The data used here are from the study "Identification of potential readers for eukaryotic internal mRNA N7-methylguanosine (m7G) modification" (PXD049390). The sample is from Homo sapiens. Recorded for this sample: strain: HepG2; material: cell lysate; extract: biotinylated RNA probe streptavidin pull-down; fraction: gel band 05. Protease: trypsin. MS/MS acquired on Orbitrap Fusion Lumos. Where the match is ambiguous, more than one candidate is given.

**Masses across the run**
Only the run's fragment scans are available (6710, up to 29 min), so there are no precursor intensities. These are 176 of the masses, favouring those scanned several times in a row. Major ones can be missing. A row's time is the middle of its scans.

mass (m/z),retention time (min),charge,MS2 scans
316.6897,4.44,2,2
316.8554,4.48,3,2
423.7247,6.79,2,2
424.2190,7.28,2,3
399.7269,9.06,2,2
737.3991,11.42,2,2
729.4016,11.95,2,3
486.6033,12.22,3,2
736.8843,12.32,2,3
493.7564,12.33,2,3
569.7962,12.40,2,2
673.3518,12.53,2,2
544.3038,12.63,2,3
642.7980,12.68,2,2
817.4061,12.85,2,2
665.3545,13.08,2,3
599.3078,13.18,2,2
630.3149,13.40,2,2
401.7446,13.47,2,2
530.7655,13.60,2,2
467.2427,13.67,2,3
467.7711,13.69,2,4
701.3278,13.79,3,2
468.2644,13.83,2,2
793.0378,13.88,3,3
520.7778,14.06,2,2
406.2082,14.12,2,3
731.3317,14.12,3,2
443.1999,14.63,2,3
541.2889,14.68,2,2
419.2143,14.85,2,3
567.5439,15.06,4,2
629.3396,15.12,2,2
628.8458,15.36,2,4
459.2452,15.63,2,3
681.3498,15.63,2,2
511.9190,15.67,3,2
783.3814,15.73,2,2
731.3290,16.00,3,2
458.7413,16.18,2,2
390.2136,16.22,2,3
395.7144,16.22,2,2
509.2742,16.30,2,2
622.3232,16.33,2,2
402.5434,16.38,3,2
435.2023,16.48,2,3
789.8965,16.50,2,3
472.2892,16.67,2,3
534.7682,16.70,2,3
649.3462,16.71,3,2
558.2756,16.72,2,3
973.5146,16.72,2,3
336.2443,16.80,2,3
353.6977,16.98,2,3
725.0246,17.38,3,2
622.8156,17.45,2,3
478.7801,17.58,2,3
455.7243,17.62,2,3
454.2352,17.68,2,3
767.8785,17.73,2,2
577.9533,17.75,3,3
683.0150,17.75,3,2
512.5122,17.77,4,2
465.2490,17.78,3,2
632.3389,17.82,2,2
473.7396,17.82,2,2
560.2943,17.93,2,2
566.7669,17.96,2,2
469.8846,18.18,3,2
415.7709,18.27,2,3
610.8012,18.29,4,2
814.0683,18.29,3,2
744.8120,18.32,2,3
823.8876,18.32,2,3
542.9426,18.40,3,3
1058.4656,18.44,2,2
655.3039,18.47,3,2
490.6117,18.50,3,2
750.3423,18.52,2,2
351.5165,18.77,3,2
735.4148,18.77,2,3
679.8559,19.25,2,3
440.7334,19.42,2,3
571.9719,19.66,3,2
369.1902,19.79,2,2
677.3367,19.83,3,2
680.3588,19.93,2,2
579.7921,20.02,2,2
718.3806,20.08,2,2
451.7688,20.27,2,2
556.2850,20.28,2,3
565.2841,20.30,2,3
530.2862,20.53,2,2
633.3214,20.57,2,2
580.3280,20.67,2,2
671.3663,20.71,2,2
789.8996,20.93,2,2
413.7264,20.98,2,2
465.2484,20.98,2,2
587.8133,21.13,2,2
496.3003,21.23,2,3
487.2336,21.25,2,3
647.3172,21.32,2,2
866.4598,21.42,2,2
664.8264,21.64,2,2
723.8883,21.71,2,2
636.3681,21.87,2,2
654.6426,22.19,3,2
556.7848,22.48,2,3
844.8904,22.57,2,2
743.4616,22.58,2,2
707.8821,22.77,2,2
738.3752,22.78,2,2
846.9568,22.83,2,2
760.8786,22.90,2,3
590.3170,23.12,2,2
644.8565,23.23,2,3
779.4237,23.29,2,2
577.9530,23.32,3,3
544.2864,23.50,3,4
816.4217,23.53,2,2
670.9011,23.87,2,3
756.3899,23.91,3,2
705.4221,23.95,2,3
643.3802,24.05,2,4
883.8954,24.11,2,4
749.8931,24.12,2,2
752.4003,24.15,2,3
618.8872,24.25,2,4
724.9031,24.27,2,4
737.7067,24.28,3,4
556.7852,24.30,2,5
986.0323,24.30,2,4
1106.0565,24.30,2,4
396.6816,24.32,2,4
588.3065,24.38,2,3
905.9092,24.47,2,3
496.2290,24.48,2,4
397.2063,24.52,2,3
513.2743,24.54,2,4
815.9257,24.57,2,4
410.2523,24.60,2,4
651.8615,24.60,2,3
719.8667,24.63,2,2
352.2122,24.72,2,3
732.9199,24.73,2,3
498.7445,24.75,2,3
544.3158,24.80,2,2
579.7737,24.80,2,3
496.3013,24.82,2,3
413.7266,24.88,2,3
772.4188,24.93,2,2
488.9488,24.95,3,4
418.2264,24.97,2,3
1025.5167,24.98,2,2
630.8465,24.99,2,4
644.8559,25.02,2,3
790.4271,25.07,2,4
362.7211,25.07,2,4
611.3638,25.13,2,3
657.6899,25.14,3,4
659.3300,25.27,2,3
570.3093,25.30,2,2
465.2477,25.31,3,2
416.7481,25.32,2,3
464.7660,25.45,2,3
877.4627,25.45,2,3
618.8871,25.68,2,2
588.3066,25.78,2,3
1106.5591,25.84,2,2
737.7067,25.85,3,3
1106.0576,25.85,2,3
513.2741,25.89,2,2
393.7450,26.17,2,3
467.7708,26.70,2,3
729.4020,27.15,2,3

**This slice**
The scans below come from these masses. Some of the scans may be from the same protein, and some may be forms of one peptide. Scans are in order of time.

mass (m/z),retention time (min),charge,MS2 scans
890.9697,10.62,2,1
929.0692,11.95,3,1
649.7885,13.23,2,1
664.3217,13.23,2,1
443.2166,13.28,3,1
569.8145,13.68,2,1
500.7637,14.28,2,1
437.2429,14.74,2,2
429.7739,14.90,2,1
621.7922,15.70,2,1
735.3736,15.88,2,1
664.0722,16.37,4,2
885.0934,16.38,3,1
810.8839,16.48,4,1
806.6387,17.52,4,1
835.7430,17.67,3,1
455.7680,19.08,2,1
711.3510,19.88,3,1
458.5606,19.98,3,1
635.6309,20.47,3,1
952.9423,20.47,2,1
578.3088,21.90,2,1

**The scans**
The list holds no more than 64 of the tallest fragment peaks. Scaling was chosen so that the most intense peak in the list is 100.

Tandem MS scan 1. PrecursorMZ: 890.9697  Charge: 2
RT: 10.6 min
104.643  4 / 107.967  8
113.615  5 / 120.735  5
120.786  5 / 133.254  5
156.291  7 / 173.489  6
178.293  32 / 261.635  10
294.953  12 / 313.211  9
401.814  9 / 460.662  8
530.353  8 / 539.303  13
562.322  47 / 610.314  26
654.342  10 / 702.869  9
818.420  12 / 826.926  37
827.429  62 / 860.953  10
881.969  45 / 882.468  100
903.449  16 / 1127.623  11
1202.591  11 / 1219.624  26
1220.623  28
Putative IDs:
  RRPENPKPQ[Deamidated]DGKETK [55%]
  RRPEN[Deamidated]PKPQDGKETK [5%]
  anything else [40%]
Positional isomers that this scan does not fully resolve.
Protein: Y-box-binding protein 1 (YBX1, P67809), if the peptide is right
Marked peaks (top candidate):
- b2, 313.211
- b4, 539.303
- y5, 562.322
- b10++, 610.314
- b12++, 702.869
- prec-H2O++, 881.969
- prec-NH3++, 882.468
- y8, 903.449
- b10-NH3, 1202.591
- b10, 1219.624
- b10 iso1, 1220.623

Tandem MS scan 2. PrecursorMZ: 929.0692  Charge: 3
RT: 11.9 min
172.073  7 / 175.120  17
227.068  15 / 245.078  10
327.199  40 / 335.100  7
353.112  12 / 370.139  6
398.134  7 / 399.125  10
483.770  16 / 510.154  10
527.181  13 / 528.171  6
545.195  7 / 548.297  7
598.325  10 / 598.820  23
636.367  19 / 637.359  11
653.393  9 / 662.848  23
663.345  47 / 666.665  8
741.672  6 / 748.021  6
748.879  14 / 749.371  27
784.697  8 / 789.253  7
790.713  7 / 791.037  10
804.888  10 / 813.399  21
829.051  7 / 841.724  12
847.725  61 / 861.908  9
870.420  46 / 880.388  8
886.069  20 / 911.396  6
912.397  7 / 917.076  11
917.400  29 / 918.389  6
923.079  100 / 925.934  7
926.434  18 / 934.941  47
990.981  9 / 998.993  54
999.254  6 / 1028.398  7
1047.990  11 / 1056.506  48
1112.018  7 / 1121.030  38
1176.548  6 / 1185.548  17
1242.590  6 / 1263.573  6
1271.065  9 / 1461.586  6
Putative IDs:
  EDGNEEDKENQGDETQ[Deamidated]GQQPPQRR [50%]
  EDGNEEDKENQ[Deamidated]GDETQGQQPPQRR [35%]
  EDGNEEDKENQGDETQGQQ[Deamidated]PPQRR [5%]
Positional isomers that this scan does not fully resolve.
Protein: Y-box-binding protein 1 (YBX1, P67809)
Marked peaks (top candidate):
- int(GN), 172.073
- y1, 175.120
- b2-H2O, 227.068
- b2, 245.078
- y5++, 327.199
- b4-H2O, 398.134
- b4-NH3, 399.125
- y8++, 483.770
- b5-H2O, 527.181
- b5-NH3, 528.171
- b5, 545.195
- y9++, 548.297
- y10++, 598.820
- y5-NH3, 636.367
- y5, 653.393
- y11++, 663.345
- y13++, 749.371
- b7, 789.253
- y14-NH3++, 804.888
- y14++, 813.399
- y22+++, 847.725
- y15-NH3++, 861.908
- y15++, 870.420
- y23+++, 886.069
- prec-H2O+++, 923.079
- y16-H2O++, 925.934
- y16-NH3++, 926.434
- y16++, 934.941
- y17++, 998.993
- b9-H2O, 1028.398
- y18-NH3++, 1047.990
- y18++, 1056.506
- y19-H2O++, 1112.018
- y19++, 1121.030
- y20-H2O++, 1176.548
- y20++, 1185.548
- y21++, 1242.590
- y22++, 1271.065

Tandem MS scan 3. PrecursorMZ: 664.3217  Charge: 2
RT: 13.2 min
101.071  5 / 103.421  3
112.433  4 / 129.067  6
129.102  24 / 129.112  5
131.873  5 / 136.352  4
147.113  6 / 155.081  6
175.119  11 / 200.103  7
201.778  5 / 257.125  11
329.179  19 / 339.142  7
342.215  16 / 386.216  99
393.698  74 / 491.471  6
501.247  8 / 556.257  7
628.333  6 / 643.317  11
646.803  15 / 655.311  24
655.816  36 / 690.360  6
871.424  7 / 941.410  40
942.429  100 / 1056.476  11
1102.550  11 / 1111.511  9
Putative IDs:
  GAAGLGDERDGGPR [99%]
Protein: Band 4.1-like protein 4B (EPB41L4B, Q9H329)
Marked peaks:
- a2, 101.071
- b2, 129.067
- int(GP), 155.081
- y1, 175.119
- b3, 200.103
- b4, 257.125
- y4, 386.216
- y7++, 393.698
- y5, 501.247
- y11-NH3++, 556.257
- prec-H2O++, 655.311
- prec-NH3++, 655.816
- y9-NH3, 941.410
- b10, 942.429
- b12, 1056.476
- y11-NH3, 1111.511

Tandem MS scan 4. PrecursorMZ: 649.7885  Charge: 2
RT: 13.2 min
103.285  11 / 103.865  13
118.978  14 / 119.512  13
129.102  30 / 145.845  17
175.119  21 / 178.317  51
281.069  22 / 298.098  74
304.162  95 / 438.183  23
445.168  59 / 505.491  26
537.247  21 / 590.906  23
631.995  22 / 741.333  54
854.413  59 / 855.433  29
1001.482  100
Putative IDs:
  C[Carbamidomethyl]HFIHNADER [99%]
Protein: mRNA decay activator protein ZFP36L2 (ZFP36L2, P47974)
Marked peaks:
- y1, 175.119
- b2, 298.098
- y2, 304.162
- b3, 445.168
- y6, 741.333
- y7, 854.413
- y8, 1001.482

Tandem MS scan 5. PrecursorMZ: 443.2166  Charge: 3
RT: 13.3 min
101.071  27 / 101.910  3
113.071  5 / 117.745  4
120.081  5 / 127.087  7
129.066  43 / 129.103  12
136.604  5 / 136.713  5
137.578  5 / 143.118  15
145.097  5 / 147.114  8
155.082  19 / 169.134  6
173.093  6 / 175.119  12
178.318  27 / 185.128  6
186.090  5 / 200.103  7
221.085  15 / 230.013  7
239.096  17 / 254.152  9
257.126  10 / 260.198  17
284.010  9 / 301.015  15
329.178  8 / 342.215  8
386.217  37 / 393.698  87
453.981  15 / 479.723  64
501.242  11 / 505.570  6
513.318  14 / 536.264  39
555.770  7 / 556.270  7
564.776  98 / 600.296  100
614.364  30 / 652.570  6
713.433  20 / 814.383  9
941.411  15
Same neutral mass as scan 3, at another charge and at about the same time. The peaks in common include that scan's b2, b3, b4, y1, y4, y5 and y7++.
Putative IDs:
  GAAGLGDERDGGPR [99%]
Protein: Band 4.1-like protein 4B (EPB41L4B, Q9H329)
Marked peaks:
- a2, 101.071
- int(GP-CO), 127.087
- b2, 129.066
- int(GP), 155.082
- y1, 175.119
- b3, 200.103
- b4, 257.126
- y6++, 329.178
- y4, 386.217
- y7++, 393.698
- y9++, 479.723
- y5, 501.242
- y10++, 536.264
- y11-H2O++, 555.770
- y11-NH3++, 556.270
- y11++, 564.776
- y12++, 600.296
- y9-NH3, 941.411

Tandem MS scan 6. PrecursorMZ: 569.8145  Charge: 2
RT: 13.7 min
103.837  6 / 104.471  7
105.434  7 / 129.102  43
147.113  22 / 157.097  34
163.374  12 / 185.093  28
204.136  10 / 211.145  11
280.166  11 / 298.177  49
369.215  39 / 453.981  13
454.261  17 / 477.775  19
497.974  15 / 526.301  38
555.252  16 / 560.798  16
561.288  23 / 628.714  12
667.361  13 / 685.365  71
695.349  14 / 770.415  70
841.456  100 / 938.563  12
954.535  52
Putative IDs:
  [Acetyl]-AALAPVGSPASR [90%]
Protein: Protein GPR107 (GPR107, Q5VW38)
Marked peaks:
- a2, 157.097
- b2, 185.093
- b3-H2O, 280.166
- b3, 298.177
- b4, 369.215
- y10++, 477.775
- y8, 770.415
- y9, 841.456
- y10, 954.535

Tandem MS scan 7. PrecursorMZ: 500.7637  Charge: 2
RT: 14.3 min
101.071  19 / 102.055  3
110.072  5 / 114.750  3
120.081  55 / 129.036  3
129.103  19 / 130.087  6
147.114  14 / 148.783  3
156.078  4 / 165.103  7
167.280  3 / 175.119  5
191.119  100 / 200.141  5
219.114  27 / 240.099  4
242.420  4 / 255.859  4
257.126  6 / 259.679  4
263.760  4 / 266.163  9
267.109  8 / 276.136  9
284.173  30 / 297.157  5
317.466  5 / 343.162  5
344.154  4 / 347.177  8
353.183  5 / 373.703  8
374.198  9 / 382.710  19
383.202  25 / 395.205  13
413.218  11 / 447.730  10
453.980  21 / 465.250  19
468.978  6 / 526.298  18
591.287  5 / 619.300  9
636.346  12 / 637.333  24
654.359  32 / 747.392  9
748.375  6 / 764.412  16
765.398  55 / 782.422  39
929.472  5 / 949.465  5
Putative IDs:
  AFQQLEHK [99%]
Protein: Testis-specific Y-encoded-like protein 1 (TSPYL1, Q9H0U9)
Marked peaks:
- imm Q, 101.071
- imm E, 102.055
- imm H, 110.072
- imm F, 120.081
- y1-H2O, 129.103
- y1-NH3, 130.087
- y1, 147.114
- a2, 191.119
- b2, 219.114
- int(QQ), 257.126
- y2-H2O, 266.163
- int(EH), 267.109
- int(FQ), 276.136
- y2, 284.173
- b3, 347.177
- y6-H2O++, 382.710
- y6-NH3++, 383.202
- y3-H2O, 395.205
- y3, 413.218
- y7++, 465.250
- y4, 526.298
- y5-H2O, 636.346
- y5-NH3, 637.333
- y5, 654.359
- y6-H2O, 764.412
- y6-NH3, 765.398
- y6, 782.422
- y7, 929.472

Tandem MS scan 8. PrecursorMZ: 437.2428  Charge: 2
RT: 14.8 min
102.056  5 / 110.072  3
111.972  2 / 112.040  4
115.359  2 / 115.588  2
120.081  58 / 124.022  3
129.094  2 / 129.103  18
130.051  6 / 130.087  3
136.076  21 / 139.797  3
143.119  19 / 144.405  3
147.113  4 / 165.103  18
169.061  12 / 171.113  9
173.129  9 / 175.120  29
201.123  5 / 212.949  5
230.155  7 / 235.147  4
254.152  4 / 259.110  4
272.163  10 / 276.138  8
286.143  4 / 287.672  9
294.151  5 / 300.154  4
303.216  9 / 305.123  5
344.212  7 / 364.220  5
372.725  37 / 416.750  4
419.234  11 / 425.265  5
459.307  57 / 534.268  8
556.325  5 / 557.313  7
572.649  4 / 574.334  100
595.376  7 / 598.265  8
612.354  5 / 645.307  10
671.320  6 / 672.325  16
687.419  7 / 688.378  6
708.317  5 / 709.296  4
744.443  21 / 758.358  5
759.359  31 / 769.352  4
Putative IDs:
  [Acetyl]-SGLDGVKR [99%]
Protein: Testis-specific Y-encoded-like protein 1 (TSPYL1, Q9H0U9)
Marked peaks:
- a1, 102.056
- b1, 130.051
- int(GL-CO), 143.119
- b2-H2O, 169.061
- int(GL), 171.113
- y1, 175.120
- y4++, 230.155
- a3, 272.163
- int(GLD), 286.143
- y5++, 287.672
- b3, 300.154
- y2, 303.216
- y6++, 344.212
- y7++, 372.725
- y4, 459.307
- y5-H2O, 556.325
- y5-NH3, 557.313
- y5, 574.334
- y6, 687.419
- y7, 744.443

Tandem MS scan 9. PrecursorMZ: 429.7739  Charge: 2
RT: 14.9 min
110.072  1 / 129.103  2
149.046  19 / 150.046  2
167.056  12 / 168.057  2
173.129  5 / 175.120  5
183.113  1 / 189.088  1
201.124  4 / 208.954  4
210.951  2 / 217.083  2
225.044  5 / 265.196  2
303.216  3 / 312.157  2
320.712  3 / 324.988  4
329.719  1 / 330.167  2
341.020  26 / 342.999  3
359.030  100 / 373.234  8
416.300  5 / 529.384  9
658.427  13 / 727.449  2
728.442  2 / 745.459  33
Putative IDs:
  ISELIKR [90%]
Marked peaks:
- a2, 173.129
- y1, 175.120
- b2-H2O, 183.113
- b2, 201.124
- y4++, 265.196
- y2, 303.216
- b3-H2O, 312.157
- y5-H2O++, 320.712
- y5++, 329.719
- b3, 330.167
- y6++, 373.234
- y3, 416.300
- y4, 529.384
- y5, 658.427
- y6-H2O, 727.449
- y6, 745.459

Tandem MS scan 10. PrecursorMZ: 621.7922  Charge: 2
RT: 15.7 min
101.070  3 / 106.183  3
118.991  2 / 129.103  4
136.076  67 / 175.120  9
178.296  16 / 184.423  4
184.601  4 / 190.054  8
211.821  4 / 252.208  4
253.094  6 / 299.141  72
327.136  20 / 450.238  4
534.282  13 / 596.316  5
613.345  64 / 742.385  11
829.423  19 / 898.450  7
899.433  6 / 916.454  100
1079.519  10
Putative IDs:
  YYSSEPNNLR [99%]
Protein: Band 4.1-like protein 4B (EPB41L4B, Q9H329)
Marked peaks:
- imm Y, 136.076
- y1, 175.120
- a2, 299.141
- b2, 327.136
- y5-NH3, 596.316
- y5, 613.345
- y6, 742.385
- y7, 829.423
- y8-H2O, 898.450
- y8-NH3, 899.433
- y8, 916.454
- y9, 1079.519

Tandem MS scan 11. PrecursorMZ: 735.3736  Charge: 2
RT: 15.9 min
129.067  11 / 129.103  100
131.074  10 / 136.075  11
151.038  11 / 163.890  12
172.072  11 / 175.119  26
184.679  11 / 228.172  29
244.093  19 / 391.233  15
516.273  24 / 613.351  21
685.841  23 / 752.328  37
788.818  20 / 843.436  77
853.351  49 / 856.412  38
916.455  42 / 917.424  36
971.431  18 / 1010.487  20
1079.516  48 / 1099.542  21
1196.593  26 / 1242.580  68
Relative to scan 10, this peptide measures about 227.16 Da heavier. Shared peaks include scan 10's y1, y8 and y9.
Putative IDs:
  VKYYSSEPNNLR [99%]
Protein: Band 4.1-like protein 4B (EPB41L4B, Q9H329)
Marked peaks:
- imm Y, 136.075
- y1, 175.119
- b2, 228.172
- b3, 391.233
- y11++, 685.841
- y8, 916.455
- y9, 1079.516
- y10, 1242.580

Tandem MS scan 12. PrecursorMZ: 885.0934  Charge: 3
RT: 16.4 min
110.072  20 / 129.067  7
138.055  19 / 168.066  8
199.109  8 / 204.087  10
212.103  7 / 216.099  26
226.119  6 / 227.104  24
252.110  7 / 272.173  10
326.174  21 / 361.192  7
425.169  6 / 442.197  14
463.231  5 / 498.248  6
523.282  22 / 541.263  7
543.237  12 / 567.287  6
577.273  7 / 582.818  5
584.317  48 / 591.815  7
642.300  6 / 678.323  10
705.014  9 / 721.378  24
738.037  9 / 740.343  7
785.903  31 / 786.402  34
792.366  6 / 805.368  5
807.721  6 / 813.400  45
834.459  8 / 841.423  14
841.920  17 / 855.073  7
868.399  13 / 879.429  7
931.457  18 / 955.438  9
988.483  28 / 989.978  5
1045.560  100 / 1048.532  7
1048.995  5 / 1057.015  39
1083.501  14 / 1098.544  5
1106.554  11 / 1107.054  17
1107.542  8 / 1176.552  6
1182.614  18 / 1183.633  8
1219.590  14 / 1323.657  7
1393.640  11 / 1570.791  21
Putative IDs:
  TNPEVHNYQPQYHPNIHPSQPR [99%]
Protein: Band 4.1-like protein 4B (EPB41L4B, Q9H329)
Marked peaks:
- imm H, 110.072
- int(PE-CO), 199.109
- int(NP), 212.103
- b2, 216.099
- int(QP), 226.119
- int(PE), 227.104
- int(HN), 252.110
- y2, 272.173
- int(PEV), 326.174
- y6++, 361.192
- b4-NH3, 425.169
- b4, 442.197
- int(PEVH), 463.231
- y9++, 523.282
- b5, 541.263
- int(HNYQ), 543.237
- y5-NH3, 567.287
- int(PEVHN), 577.273
- y5, 584.317
- y10++, 591.815
- b6, 678.323
- y6, 721.378
- int(PEVHNY), 740.343
- y13++, 785.903
- y13++ iso1, 786.402
- b7, 792.366
- y20+++, 813.400
- y7, 834.459
- y14-NH3++, 841.423
- y14-NH3++ iso1, 841.920
- prec-NH3+++, 879.429
- y15++, 931.457
- b8, 955.438
- y16++, 988.483
- y9, 1045.560
- y17++, 1057.015
- b9, 1083.501
- y18++, 1106.554
- y18++ iso1, 1107.054
- y10, 1182.614
- y20++, 1219.590
- y13, 1570.791

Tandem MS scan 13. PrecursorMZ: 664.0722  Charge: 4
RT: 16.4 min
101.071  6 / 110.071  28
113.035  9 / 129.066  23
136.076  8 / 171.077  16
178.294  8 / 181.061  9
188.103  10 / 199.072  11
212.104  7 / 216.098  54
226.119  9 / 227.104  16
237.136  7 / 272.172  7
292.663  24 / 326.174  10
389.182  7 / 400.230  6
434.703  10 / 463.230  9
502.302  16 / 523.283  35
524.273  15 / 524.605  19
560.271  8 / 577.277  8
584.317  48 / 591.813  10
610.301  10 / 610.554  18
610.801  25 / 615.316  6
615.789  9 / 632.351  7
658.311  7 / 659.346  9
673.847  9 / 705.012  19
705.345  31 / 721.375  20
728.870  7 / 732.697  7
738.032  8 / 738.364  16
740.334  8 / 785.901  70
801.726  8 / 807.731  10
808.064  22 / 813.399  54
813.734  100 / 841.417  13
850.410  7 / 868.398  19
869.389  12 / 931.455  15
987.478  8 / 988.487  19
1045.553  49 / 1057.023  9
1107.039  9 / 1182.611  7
The same neutral mass as scan 12, in a different charge state and at about the same time. Recurring here: scan 12's y9++, y10, y10++, y13++, y15++, y16++, y17++ and y20+++.
Putative IDs:
  TNPEVHNYQPQYHPNIHPSQPR [99%]
Protein: Band 4.1-like protein 4B (EPB41L4B, Q9H329)
Marked peaks:
- imm Q, 101.071
- imm H, 110.071
- imm Y, 136.076
- a2, 188.103
- b2-NH3, 199.072
- int(NP), 212.104
- b2, 216.098
- int(QP), 226.119
- int(PE), 227.104
- int(VH), 237.136
- y2, 272.172
- y5++, 292.663
- int(PEV), 326.174
- int(YQP), 389.182
- y3, 400.230
- int(PEVH), 463.230
- y9++, 523.283
- y13+++, 524.273
- y13+++ iso1, 524.605
- int(PEVHN), 577.277
- y5, 584.317
- y10++, 591.813
- y20++++, 610.301
- y20++++ iso1, 610.554
- y20++++ iso2, 610.801
- y17+++, 705.012
- y17+++ iso1, 705.345
- y6, 721.375
- y12-NH3++, 728.870
- y18+++, 738.032
- y18+++ iso1, 738.364
- int(PEVHNY), 740.334
- y13++, 785.901
- y20+++, 813.399
- y20+++ iso1, 813.734
- y14-NH3++, 841.417
- y15++, 931.455
- y16++, 988.487
- y9, 1045.553
- y17++, 1057.023
- y10, 1182.611

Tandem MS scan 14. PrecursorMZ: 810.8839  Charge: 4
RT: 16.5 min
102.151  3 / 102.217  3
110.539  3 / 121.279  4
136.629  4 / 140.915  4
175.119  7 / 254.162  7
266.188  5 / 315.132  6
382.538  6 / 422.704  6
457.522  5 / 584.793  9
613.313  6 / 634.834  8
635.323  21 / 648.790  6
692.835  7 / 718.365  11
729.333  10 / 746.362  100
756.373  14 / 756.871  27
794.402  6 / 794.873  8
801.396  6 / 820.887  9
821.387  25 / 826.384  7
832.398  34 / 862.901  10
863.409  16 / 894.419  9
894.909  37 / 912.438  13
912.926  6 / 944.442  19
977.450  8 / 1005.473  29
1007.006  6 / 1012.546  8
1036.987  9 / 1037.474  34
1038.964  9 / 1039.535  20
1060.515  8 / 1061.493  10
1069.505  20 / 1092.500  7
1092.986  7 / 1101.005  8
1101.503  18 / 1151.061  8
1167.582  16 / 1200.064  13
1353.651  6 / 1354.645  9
Putative IDs:
  RPQYSNPPVQGEVM[Oxidation]EGADNQGAGEQ[Deamidated]GRPVR [30%]
  RPQYSNPPVQGEVM[Oxidation]EGADN[Deamidated]QGAGEQGRPVR [25%]
  RPQYSNPPVQGEVM[Oxidation]EGADNQ[Deamidated]GAGEQGRPVR [25%]
  anything else [20%]
Positional isomers that this scan does not fully resolve.
Protein: Y-box-binding protein 1 (YBX1, P67809)
Marked peaks (top candidate):
- y1, 175.119
- b2, 254.162
- int(QGE), 315.132
- y12++, 635.323
- y13++, 692.835
- b13-NH3++, 718.365
- b6-NH3, 729.333
- b6, 746.362
- y15++, 756.871
- y16++, 821.387
- b7-NH3, 826.384
- y24+++, 832.398
- y17-CH4SO++, 862.901
- y17-CH4SO++ iso1, 863.409
- y17++, 894.909
- y18-CH4SO++, 912.438
- y18++, 944.442
- b18-H2O++, 977.450
- y20-CH4SO++, 1005.473
- y20++, 1037.474
- b9, 1039.535
- y21-CH4SO++, 1069.505
- y21-H2O++, 1092.500
- y21-NH3++, 1092.986
- y21++, 1101.503
- b10, 1167.582
- b23++, 1200.064
- b12, 1353.651
- b12 iso1, 1354.645

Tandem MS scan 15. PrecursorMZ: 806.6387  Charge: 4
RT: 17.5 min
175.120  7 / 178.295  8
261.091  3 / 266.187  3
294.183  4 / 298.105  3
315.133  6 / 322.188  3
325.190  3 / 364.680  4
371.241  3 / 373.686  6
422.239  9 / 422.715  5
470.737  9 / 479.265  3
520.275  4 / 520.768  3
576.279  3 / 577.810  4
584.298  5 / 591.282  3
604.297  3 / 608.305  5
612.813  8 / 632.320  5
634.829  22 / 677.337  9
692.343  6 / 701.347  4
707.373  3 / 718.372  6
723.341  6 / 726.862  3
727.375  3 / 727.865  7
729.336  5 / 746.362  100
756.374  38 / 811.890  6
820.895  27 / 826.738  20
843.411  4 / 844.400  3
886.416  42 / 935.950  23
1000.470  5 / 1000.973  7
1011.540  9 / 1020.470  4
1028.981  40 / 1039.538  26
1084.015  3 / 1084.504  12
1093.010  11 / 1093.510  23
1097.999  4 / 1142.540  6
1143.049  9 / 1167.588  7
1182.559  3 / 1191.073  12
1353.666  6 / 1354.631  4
Putative IDs:
  RPQYSNPPVQGEVMEGADNQGAGEQGRPVR [99%]
Protein: Y-box-binding protein 1 (YBX1, P67809)
Marked peaks:
- y1, 175.120
- int(ME), 261.091
- int(PPV), 294.183
- int(QGE), 315.133
- int(PVQ), 325.190
- b6-H2O++, 364.680
- y3, 371.241
- b6++, 373.686
- int(PPVQ), 422.239
- b8++, 470.737
- int(PPVQG), 479.265
- b9++, 520.275
- y11++, 577.810
- b10++, 584.298
- y17+++, 591.282
- b11-NH3++, 604.297
- int(PPVQGE), 608.305
- b11++, 612.813
- b5, 632.320
- y12++, 634.829
- b12++, 677.337
- y13++, 692.343
- a6, 718.372
- b13++, 726.862
- y14++, 727.865
- b6-NH3, 729.336
- b6, 746.362
- y15++, 756.374
- y16-H2O++, 811.890
- y16++, 820.895
- y24+++, 826.738
- b7, 843.411
- y17++, 886.416
- y18++, 935.950
- y19++, 1000.470
- y19++ iso1, 1000.973
- a9, 1011.540
- y20-NH3++, 1020.470
- y20++, 1028.981
- b9, 1039.538
- y21-H2O++, 1084.015
- y21-NH3++, 1084.504
- y21++, 1093.010
- y21++ iso1, 1093.510
- y22++, 1142.540
- y22++ iso1, 1143.049
- b10, 1167.588
- y23-NH3++, 1182.559
- y23++, 1191.073
- b12, 1353.666

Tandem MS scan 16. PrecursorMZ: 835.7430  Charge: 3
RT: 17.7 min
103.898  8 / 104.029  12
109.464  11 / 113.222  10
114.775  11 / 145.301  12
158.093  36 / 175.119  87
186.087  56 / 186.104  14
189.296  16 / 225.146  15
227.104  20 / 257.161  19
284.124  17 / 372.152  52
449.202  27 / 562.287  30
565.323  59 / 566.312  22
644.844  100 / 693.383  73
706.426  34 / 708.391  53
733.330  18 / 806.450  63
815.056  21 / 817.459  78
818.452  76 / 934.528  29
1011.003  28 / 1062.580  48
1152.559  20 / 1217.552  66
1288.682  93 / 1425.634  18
Putative IDs:
  NAGEIGEM[Oxidation]KDGVPEGAQLQGPVHR [90%]
Protein: Isoform 2 of Y-box-binding protein 3 (YBX3, P16989-2)
Marked peaks:
- a2, 158.093
- y1, 175.119
- b2, 186.087
- int(PE), 227.104
- int(PEG), 284.124
- b4, 372.152
- y5, 565.323
- y12++, 644.844
- y6, 693.383
- y8, 934.528
- y19++, 1011.003
- y10, 1062.580
- b12, 1217.552
- y12, 1288.682
- b14-H2O, 1425.634

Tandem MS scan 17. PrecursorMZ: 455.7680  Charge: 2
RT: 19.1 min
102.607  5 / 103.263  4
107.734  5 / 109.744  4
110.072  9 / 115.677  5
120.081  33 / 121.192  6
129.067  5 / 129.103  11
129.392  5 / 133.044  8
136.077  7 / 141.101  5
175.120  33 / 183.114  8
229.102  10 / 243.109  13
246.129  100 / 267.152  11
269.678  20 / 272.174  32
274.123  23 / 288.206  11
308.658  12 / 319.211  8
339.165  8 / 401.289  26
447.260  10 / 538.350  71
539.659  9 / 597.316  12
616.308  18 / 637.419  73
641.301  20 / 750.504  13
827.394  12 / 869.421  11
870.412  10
Putative IDs:
  C[Carbamidomethyl]LVHILR [99%]
Protein: Zinc finger CCCH domain-containing protein 7A (ZC3H7A, Q8IWR0)
Marked peaks:
- imm H, 110.072
- a1, 133.044
- y1, 175.120
- a2, 246.129
- y4++, 269.678
- b2, 274.123
- y2, 288.206
- y5++, 319.211
- y3, 401.289
- prec-NH3++, 447.260
- y4, 538.350
- y5, 637.419
- y6, 750.504

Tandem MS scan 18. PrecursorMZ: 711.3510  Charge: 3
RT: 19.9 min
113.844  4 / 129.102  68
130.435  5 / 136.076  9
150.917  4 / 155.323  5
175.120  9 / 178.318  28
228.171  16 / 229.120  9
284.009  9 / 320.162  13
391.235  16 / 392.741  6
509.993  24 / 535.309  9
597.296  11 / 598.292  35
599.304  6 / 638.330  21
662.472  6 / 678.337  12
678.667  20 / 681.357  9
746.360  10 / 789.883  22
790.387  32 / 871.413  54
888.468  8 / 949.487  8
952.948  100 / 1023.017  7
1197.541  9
Relative to scan 11, this peptide measures about 662.30 Da heavier. The peaks in common include scan 11's b2, b3 and y1.
Putative IDs:
  VKYYSSEPNNLREEFTR [90%]
Protein: Band 4.1-like protein 4B (EPB41L4B, Q9H329)
Marked peaks:
- imm Y, 136.076
- y1, 175.120
- b2, 228.171
- b3, 391.235
- y10++, 638.330
- y12++, 746.360
- y13++, 789.883
- y13++ iso1, 790.387
- y14++, 871.413
- y15++, 952.948

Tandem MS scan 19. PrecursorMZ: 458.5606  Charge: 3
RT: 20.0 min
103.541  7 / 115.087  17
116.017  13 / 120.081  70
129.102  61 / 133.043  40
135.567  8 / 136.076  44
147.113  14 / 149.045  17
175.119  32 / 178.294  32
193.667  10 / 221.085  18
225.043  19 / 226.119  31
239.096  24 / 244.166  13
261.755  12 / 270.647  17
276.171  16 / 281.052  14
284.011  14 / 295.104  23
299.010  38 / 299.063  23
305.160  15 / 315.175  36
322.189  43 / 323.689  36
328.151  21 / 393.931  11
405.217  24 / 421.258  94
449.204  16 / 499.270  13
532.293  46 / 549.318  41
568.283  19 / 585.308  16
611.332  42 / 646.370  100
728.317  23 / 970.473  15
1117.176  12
Putative IDs:
  FKEYC[Carbamidomethyl]PQVFR [99%]
Protein: Phosphatidylinositol 5-phosphate 4-kinase type-2 gamma (PIP4K2C, Q8TBX8)
Marked peaks:
- imm F, 120.081
- imm C(cam), 133.043
- imm Y, 136.076
- y1, 175.119
- int(PQ), 226.119
- b2, 276.171
- y2-NH3, 305.160
- y5-NH3++, 315.175
- y2, 322.189
- y5++, 323.689
- b3, 405.217
- y3, 421.258
- y4-NH3, 532.293
- y4, 549.318
- b4, 568.283
- y5, 646.370
- b5, 728.317

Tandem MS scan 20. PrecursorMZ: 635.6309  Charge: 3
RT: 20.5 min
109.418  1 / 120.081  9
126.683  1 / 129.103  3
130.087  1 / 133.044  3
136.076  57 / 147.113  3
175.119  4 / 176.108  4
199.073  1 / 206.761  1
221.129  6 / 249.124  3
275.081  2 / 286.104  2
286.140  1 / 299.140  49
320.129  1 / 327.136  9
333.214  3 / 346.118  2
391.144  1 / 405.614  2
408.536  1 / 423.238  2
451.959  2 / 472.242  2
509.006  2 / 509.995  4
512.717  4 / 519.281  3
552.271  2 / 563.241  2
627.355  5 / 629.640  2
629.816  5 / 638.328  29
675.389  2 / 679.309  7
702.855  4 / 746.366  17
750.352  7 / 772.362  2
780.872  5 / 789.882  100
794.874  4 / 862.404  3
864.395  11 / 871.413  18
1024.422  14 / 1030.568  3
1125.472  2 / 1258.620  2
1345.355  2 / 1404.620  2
Against scan 18, the neutral mass is about 227.16 Da lighter. Recurring here: that scan's y1, y10++, y12++, y13++ and y14++.
Putative IDs:
  YYSSEPNNLREEFTR [99%]
Protein: Band 4.1-like protein 4B (EPB41L4B, Q9H329)
Marked peaks:
- imm F, 120.081
- imm Y, 136.076
- y1, 175.119
- int(FT-CO), 221.129
- int(FT), 249.124
- a2, 299.140
- b2, 327.136
- y3, 423.238
- y10-NH3++, 629.816
- y10++, 638.328
- y11++, 702.855
- y12++, 746.366
- y13-H2O++, 780.872
- y13++, 789.882
- y14-H2O++, 862.404
- y14++, 871.413
- y10-NH3, 1258.620

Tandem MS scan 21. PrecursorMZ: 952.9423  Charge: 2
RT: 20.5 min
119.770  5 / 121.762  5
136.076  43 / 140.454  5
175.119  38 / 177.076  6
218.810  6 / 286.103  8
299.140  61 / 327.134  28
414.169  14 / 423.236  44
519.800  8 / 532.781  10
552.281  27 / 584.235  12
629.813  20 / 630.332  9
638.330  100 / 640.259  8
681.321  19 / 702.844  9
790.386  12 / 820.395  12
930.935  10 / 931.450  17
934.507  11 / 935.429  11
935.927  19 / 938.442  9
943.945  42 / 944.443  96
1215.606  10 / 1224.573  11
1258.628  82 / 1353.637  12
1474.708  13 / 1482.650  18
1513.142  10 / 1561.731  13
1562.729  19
Same neutral mass as scan 20, at another charge and at about the same time. Shared peaks include scan 20's b2, y1, y3, y10++ and y11++.
Putative IDs:
  YYSSEPNNLREEFTR [99%]
Protein: Band 4.1-like protein 4B (EPB41L4B, Q9H329)
Marked peaks:
- imm Y, 136.076
- y1, 175.119
- a2, 299.140
- b2, 327.134
- b3, 414.169
- y3, 423.236
- y8++, 532.781
- y4, 552.281
- y10-NH3++, 629.813
- y10++, 638.330
- y5, 681.321
- y11++, 702.844
- y6-NH3, 820.395
- prec-H2O++, 943.945
- prec-NH3++, 944.443
- b10, 1224.573
- y10-NH3, 1258.628
- y12-NH3, 1474.708
- b12, 1482.650
- y13-NH3, 1561.731
- y13-NH3 iso1, 1562.729

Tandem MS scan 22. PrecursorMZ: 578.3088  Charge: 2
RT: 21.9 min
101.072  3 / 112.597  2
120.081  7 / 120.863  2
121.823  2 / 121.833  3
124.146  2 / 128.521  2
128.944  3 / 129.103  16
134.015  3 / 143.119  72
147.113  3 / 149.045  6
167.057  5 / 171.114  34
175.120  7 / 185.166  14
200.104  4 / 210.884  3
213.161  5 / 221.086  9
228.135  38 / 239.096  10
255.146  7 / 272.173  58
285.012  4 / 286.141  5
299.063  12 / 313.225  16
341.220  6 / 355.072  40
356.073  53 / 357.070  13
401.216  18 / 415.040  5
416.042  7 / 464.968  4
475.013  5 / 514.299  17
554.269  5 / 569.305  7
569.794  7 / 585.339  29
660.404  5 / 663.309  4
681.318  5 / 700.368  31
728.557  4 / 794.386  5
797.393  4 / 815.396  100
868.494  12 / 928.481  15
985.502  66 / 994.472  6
Putative IDs: no peptide assigned

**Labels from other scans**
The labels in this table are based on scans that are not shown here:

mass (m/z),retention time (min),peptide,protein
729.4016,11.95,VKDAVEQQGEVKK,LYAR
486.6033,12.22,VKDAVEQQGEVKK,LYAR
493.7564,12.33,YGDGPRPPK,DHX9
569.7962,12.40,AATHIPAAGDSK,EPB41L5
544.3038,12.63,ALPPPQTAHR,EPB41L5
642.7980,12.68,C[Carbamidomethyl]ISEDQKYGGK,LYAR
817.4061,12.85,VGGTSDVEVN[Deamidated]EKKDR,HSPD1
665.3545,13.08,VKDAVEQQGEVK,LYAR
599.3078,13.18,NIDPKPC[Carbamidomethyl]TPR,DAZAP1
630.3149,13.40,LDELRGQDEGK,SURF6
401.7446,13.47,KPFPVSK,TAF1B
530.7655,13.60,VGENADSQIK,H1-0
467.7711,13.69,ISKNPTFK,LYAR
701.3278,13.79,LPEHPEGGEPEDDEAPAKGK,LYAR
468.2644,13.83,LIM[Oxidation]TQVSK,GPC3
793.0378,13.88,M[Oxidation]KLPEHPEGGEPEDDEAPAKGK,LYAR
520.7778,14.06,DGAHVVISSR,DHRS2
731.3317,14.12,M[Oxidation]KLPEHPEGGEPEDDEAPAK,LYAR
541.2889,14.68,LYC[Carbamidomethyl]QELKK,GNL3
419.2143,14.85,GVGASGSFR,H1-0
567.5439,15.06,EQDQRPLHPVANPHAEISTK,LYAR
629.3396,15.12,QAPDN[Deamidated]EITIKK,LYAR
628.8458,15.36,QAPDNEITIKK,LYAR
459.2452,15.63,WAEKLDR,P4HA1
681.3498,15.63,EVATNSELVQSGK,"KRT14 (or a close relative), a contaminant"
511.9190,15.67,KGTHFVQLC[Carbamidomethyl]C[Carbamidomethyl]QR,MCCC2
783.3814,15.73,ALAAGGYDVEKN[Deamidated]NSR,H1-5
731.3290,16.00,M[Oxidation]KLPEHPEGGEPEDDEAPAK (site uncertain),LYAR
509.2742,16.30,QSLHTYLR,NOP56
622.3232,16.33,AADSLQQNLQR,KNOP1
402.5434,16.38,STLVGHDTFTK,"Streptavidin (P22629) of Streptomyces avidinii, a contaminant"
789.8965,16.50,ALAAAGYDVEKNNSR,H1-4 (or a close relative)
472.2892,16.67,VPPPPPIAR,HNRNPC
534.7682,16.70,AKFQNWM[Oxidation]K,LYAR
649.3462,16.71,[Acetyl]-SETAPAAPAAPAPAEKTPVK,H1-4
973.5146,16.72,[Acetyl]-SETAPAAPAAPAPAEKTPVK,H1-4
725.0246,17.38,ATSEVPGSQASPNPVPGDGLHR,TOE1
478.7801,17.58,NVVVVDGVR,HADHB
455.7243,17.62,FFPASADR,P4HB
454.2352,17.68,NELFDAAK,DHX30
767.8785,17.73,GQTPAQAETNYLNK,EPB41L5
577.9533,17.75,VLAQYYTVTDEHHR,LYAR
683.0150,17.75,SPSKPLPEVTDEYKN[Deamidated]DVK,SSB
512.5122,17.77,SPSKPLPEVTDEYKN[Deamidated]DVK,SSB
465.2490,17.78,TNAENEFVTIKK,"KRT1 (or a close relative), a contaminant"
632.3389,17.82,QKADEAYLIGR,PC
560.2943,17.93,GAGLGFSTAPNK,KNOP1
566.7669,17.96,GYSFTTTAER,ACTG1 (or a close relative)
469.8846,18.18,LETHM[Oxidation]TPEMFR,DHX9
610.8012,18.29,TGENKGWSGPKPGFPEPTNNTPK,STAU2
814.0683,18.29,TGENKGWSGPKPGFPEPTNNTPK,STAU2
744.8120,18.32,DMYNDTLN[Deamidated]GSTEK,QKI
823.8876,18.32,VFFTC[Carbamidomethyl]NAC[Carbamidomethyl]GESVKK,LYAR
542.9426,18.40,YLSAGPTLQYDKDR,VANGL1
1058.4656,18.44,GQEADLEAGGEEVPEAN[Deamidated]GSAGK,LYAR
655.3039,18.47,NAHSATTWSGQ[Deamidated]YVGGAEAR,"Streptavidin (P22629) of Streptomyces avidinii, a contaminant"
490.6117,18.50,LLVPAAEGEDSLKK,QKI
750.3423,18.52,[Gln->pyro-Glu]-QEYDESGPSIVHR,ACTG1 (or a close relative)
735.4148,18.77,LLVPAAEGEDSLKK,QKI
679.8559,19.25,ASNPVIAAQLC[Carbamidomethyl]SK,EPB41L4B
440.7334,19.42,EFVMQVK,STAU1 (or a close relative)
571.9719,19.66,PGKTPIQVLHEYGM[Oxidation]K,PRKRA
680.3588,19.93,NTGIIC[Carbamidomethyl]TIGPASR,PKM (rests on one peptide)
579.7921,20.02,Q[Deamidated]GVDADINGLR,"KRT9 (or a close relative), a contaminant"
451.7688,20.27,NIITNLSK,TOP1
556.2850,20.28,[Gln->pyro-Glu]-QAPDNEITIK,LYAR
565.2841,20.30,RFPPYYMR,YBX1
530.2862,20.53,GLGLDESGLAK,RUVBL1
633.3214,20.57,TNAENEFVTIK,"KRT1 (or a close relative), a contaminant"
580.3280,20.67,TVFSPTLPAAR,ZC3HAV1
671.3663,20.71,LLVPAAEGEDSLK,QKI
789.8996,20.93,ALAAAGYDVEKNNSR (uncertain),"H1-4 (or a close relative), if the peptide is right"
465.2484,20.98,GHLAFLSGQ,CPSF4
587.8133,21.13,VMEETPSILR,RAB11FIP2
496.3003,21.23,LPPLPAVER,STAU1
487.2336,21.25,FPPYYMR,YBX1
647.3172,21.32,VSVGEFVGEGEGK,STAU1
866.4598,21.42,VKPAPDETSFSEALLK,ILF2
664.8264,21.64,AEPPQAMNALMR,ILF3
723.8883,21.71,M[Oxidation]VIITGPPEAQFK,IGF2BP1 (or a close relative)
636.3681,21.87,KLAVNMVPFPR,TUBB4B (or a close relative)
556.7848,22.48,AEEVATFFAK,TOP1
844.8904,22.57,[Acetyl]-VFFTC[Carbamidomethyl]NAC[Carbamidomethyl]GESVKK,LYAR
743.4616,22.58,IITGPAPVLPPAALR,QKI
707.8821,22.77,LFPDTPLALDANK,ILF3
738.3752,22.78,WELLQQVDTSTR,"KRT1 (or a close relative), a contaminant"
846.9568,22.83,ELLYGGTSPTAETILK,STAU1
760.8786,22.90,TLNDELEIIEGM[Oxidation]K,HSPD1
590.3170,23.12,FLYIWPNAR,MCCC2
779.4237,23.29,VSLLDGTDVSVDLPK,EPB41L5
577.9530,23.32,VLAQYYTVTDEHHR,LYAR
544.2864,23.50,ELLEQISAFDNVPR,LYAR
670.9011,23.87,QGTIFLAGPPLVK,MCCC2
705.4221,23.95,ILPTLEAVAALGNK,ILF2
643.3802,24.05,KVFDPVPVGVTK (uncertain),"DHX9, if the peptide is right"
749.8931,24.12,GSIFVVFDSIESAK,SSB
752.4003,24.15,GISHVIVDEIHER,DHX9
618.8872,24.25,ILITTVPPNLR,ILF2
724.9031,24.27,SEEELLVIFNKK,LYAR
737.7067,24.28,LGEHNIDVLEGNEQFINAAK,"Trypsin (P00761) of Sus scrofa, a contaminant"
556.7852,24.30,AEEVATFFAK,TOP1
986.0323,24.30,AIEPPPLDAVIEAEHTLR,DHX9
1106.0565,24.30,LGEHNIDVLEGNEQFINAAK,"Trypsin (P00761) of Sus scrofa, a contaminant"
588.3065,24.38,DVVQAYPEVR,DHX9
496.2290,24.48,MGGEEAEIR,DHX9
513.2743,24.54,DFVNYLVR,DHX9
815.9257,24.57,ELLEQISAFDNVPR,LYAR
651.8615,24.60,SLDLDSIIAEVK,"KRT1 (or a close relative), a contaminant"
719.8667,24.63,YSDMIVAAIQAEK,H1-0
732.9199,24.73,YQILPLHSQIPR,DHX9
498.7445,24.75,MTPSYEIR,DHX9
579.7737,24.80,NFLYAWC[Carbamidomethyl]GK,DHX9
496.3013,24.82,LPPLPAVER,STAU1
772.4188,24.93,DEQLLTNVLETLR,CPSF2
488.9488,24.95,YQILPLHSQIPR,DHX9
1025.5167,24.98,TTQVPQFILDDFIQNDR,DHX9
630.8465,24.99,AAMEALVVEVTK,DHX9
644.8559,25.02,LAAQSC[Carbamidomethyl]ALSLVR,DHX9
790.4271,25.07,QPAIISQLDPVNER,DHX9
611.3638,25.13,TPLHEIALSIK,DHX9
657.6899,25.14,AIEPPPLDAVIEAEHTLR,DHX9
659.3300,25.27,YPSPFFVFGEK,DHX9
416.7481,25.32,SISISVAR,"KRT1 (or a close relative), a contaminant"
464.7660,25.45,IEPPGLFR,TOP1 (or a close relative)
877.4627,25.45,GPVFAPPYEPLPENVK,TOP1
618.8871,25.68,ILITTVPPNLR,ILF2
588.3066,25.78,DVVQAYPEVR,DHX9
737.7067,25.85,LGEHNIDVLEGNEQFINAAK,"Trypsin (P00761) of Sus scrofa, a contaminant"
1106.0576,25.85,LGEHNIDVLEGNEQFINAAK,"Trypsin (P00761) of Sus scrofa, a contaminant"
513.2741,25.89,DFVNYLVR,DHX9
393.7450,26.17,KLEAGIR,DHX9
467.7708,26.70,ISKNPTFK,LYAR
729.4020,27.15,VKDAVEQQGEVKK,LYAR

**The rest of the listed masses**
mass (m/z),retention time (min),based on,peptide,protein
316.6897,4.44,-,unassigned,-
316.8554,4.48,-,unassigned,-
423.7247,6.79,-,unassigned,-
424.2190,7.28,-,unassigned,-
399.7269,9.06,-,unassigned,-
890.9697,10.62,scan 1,RRPENPKPQ[Deamidated]DGKETK (uncertain),"YBX1, if the peptide is right"
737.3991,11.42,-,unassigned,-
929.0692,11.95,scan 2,EDGNEEDKENQGDETQ[Deamidated]GQQPPQRR (site uncertain),YBX1
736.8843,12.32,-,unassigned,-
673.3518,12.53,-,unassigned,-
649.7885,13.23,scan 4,C[Carbamidomethyl]HFIHNADER,ZFP36L2
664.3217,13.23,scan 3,GAAGLGDERDGGPR,EPB41L4B
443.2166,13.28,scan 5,GAAGLGDERDGGPR,EPB41L4B
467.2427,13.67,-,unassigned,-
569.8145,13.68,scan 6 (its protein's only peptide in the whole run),[Acetyl]-AALAPVGSPASR,GPR107 (rests on one peptide)
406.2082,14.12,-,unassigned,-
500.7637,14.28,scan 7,AFQQLEHK,TSPYL1
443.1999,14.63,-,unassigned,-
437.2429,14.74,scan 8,[Acetyl]-SGLDGVKR,TSPYL1
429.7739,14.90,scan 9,ISELIKR,-
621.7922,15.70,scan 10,YYSSEPNNLR,EPB41L4B
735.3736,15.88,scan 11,VKYYSSEPNNLR,EPB41L4B
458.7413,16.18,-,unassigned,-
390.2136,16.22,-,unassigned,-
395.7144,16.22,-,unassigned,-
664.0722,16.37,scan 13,TNPEVHNYQPQYHPNIHPSQPR,EPB41L4B
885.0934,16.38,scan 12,TNPEVHNYQPQYHPNIHPSQPR,EPB41L4B
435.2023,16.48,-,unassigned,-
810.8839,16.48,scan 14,RPQYSNPPVQGEVM[Oxidation]EGADNQGAGEQ[Deamidated]GRPVR (site uncertain),YBX1
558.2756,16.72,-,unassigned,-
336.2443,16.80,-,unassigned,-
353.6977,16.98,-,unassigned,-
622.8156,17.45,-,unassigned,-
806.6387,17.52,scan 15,RPQYSNPPVQGEVMEGADNQGAGEQGRPVR,YBX1
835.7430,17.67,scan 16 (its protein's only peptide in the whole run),NAGEIGEM[Oxidation]KDGVPEGAQLQGPVHR,YBX3 (rests on one peptide)
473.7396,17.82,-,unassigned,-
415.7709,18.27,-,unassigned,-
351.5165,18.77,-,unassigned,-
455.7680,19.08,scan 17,C[Carbamidomethyl]LVHILR,ZC3H7A
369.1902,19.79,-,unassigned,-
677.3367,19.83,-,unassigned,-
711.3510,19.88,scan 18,VKYYSSEPNNLREEFTR,EPB41L4B
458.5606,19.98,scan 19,FKEYC[Carbamidomethyl]PQVFR,PIP4K2C
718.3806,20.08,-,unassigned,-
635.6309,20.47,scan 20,YYSSEPNNLREEFTR,EPB41L4B
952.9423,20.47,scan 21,YYSSEPNNLREEFTR,EPB41L4B
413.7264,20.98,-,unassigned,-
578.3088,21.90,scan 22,unassigned,-
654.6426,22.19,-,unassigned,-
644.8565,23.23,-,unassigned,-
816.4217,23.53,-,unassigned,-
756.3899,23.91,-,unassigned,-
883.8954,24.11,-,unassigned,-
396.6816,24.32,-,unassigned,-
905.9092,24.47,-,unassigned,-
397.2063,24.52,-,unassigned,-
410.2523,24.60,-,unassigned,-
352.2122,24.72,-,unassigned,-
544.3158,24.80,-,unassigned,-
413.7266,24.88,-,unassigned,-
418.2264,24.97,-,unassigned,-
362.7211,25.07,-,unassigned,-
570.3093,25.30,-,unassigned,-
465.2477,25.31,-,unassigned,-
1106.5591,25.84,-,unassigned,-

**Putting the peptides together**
- Scans 2, 14 and 15: 2 peptides of Y-box-binding protein 1 (YBX1, P67809). These scans cover residues 205-234 and 257-280 of its 324 residues. Scan 1 may belong here too.
- Scans 3, 5, 10, 11, 12, 13, 18, 20 and 21: 6 peptides of Band 4.1-like protein 4B (EPB41L4B, Q9H329). These scans cover residues 25-38, 162-178 and 440-461 of its 900 residues.
- Scans 7 and 8: 2 peptides of Testis-specific Y-encoded-like protein 1 (TSPYL1, Q9H0U9). These scans cover residues 2-9 and 249-256 of its 437 residues.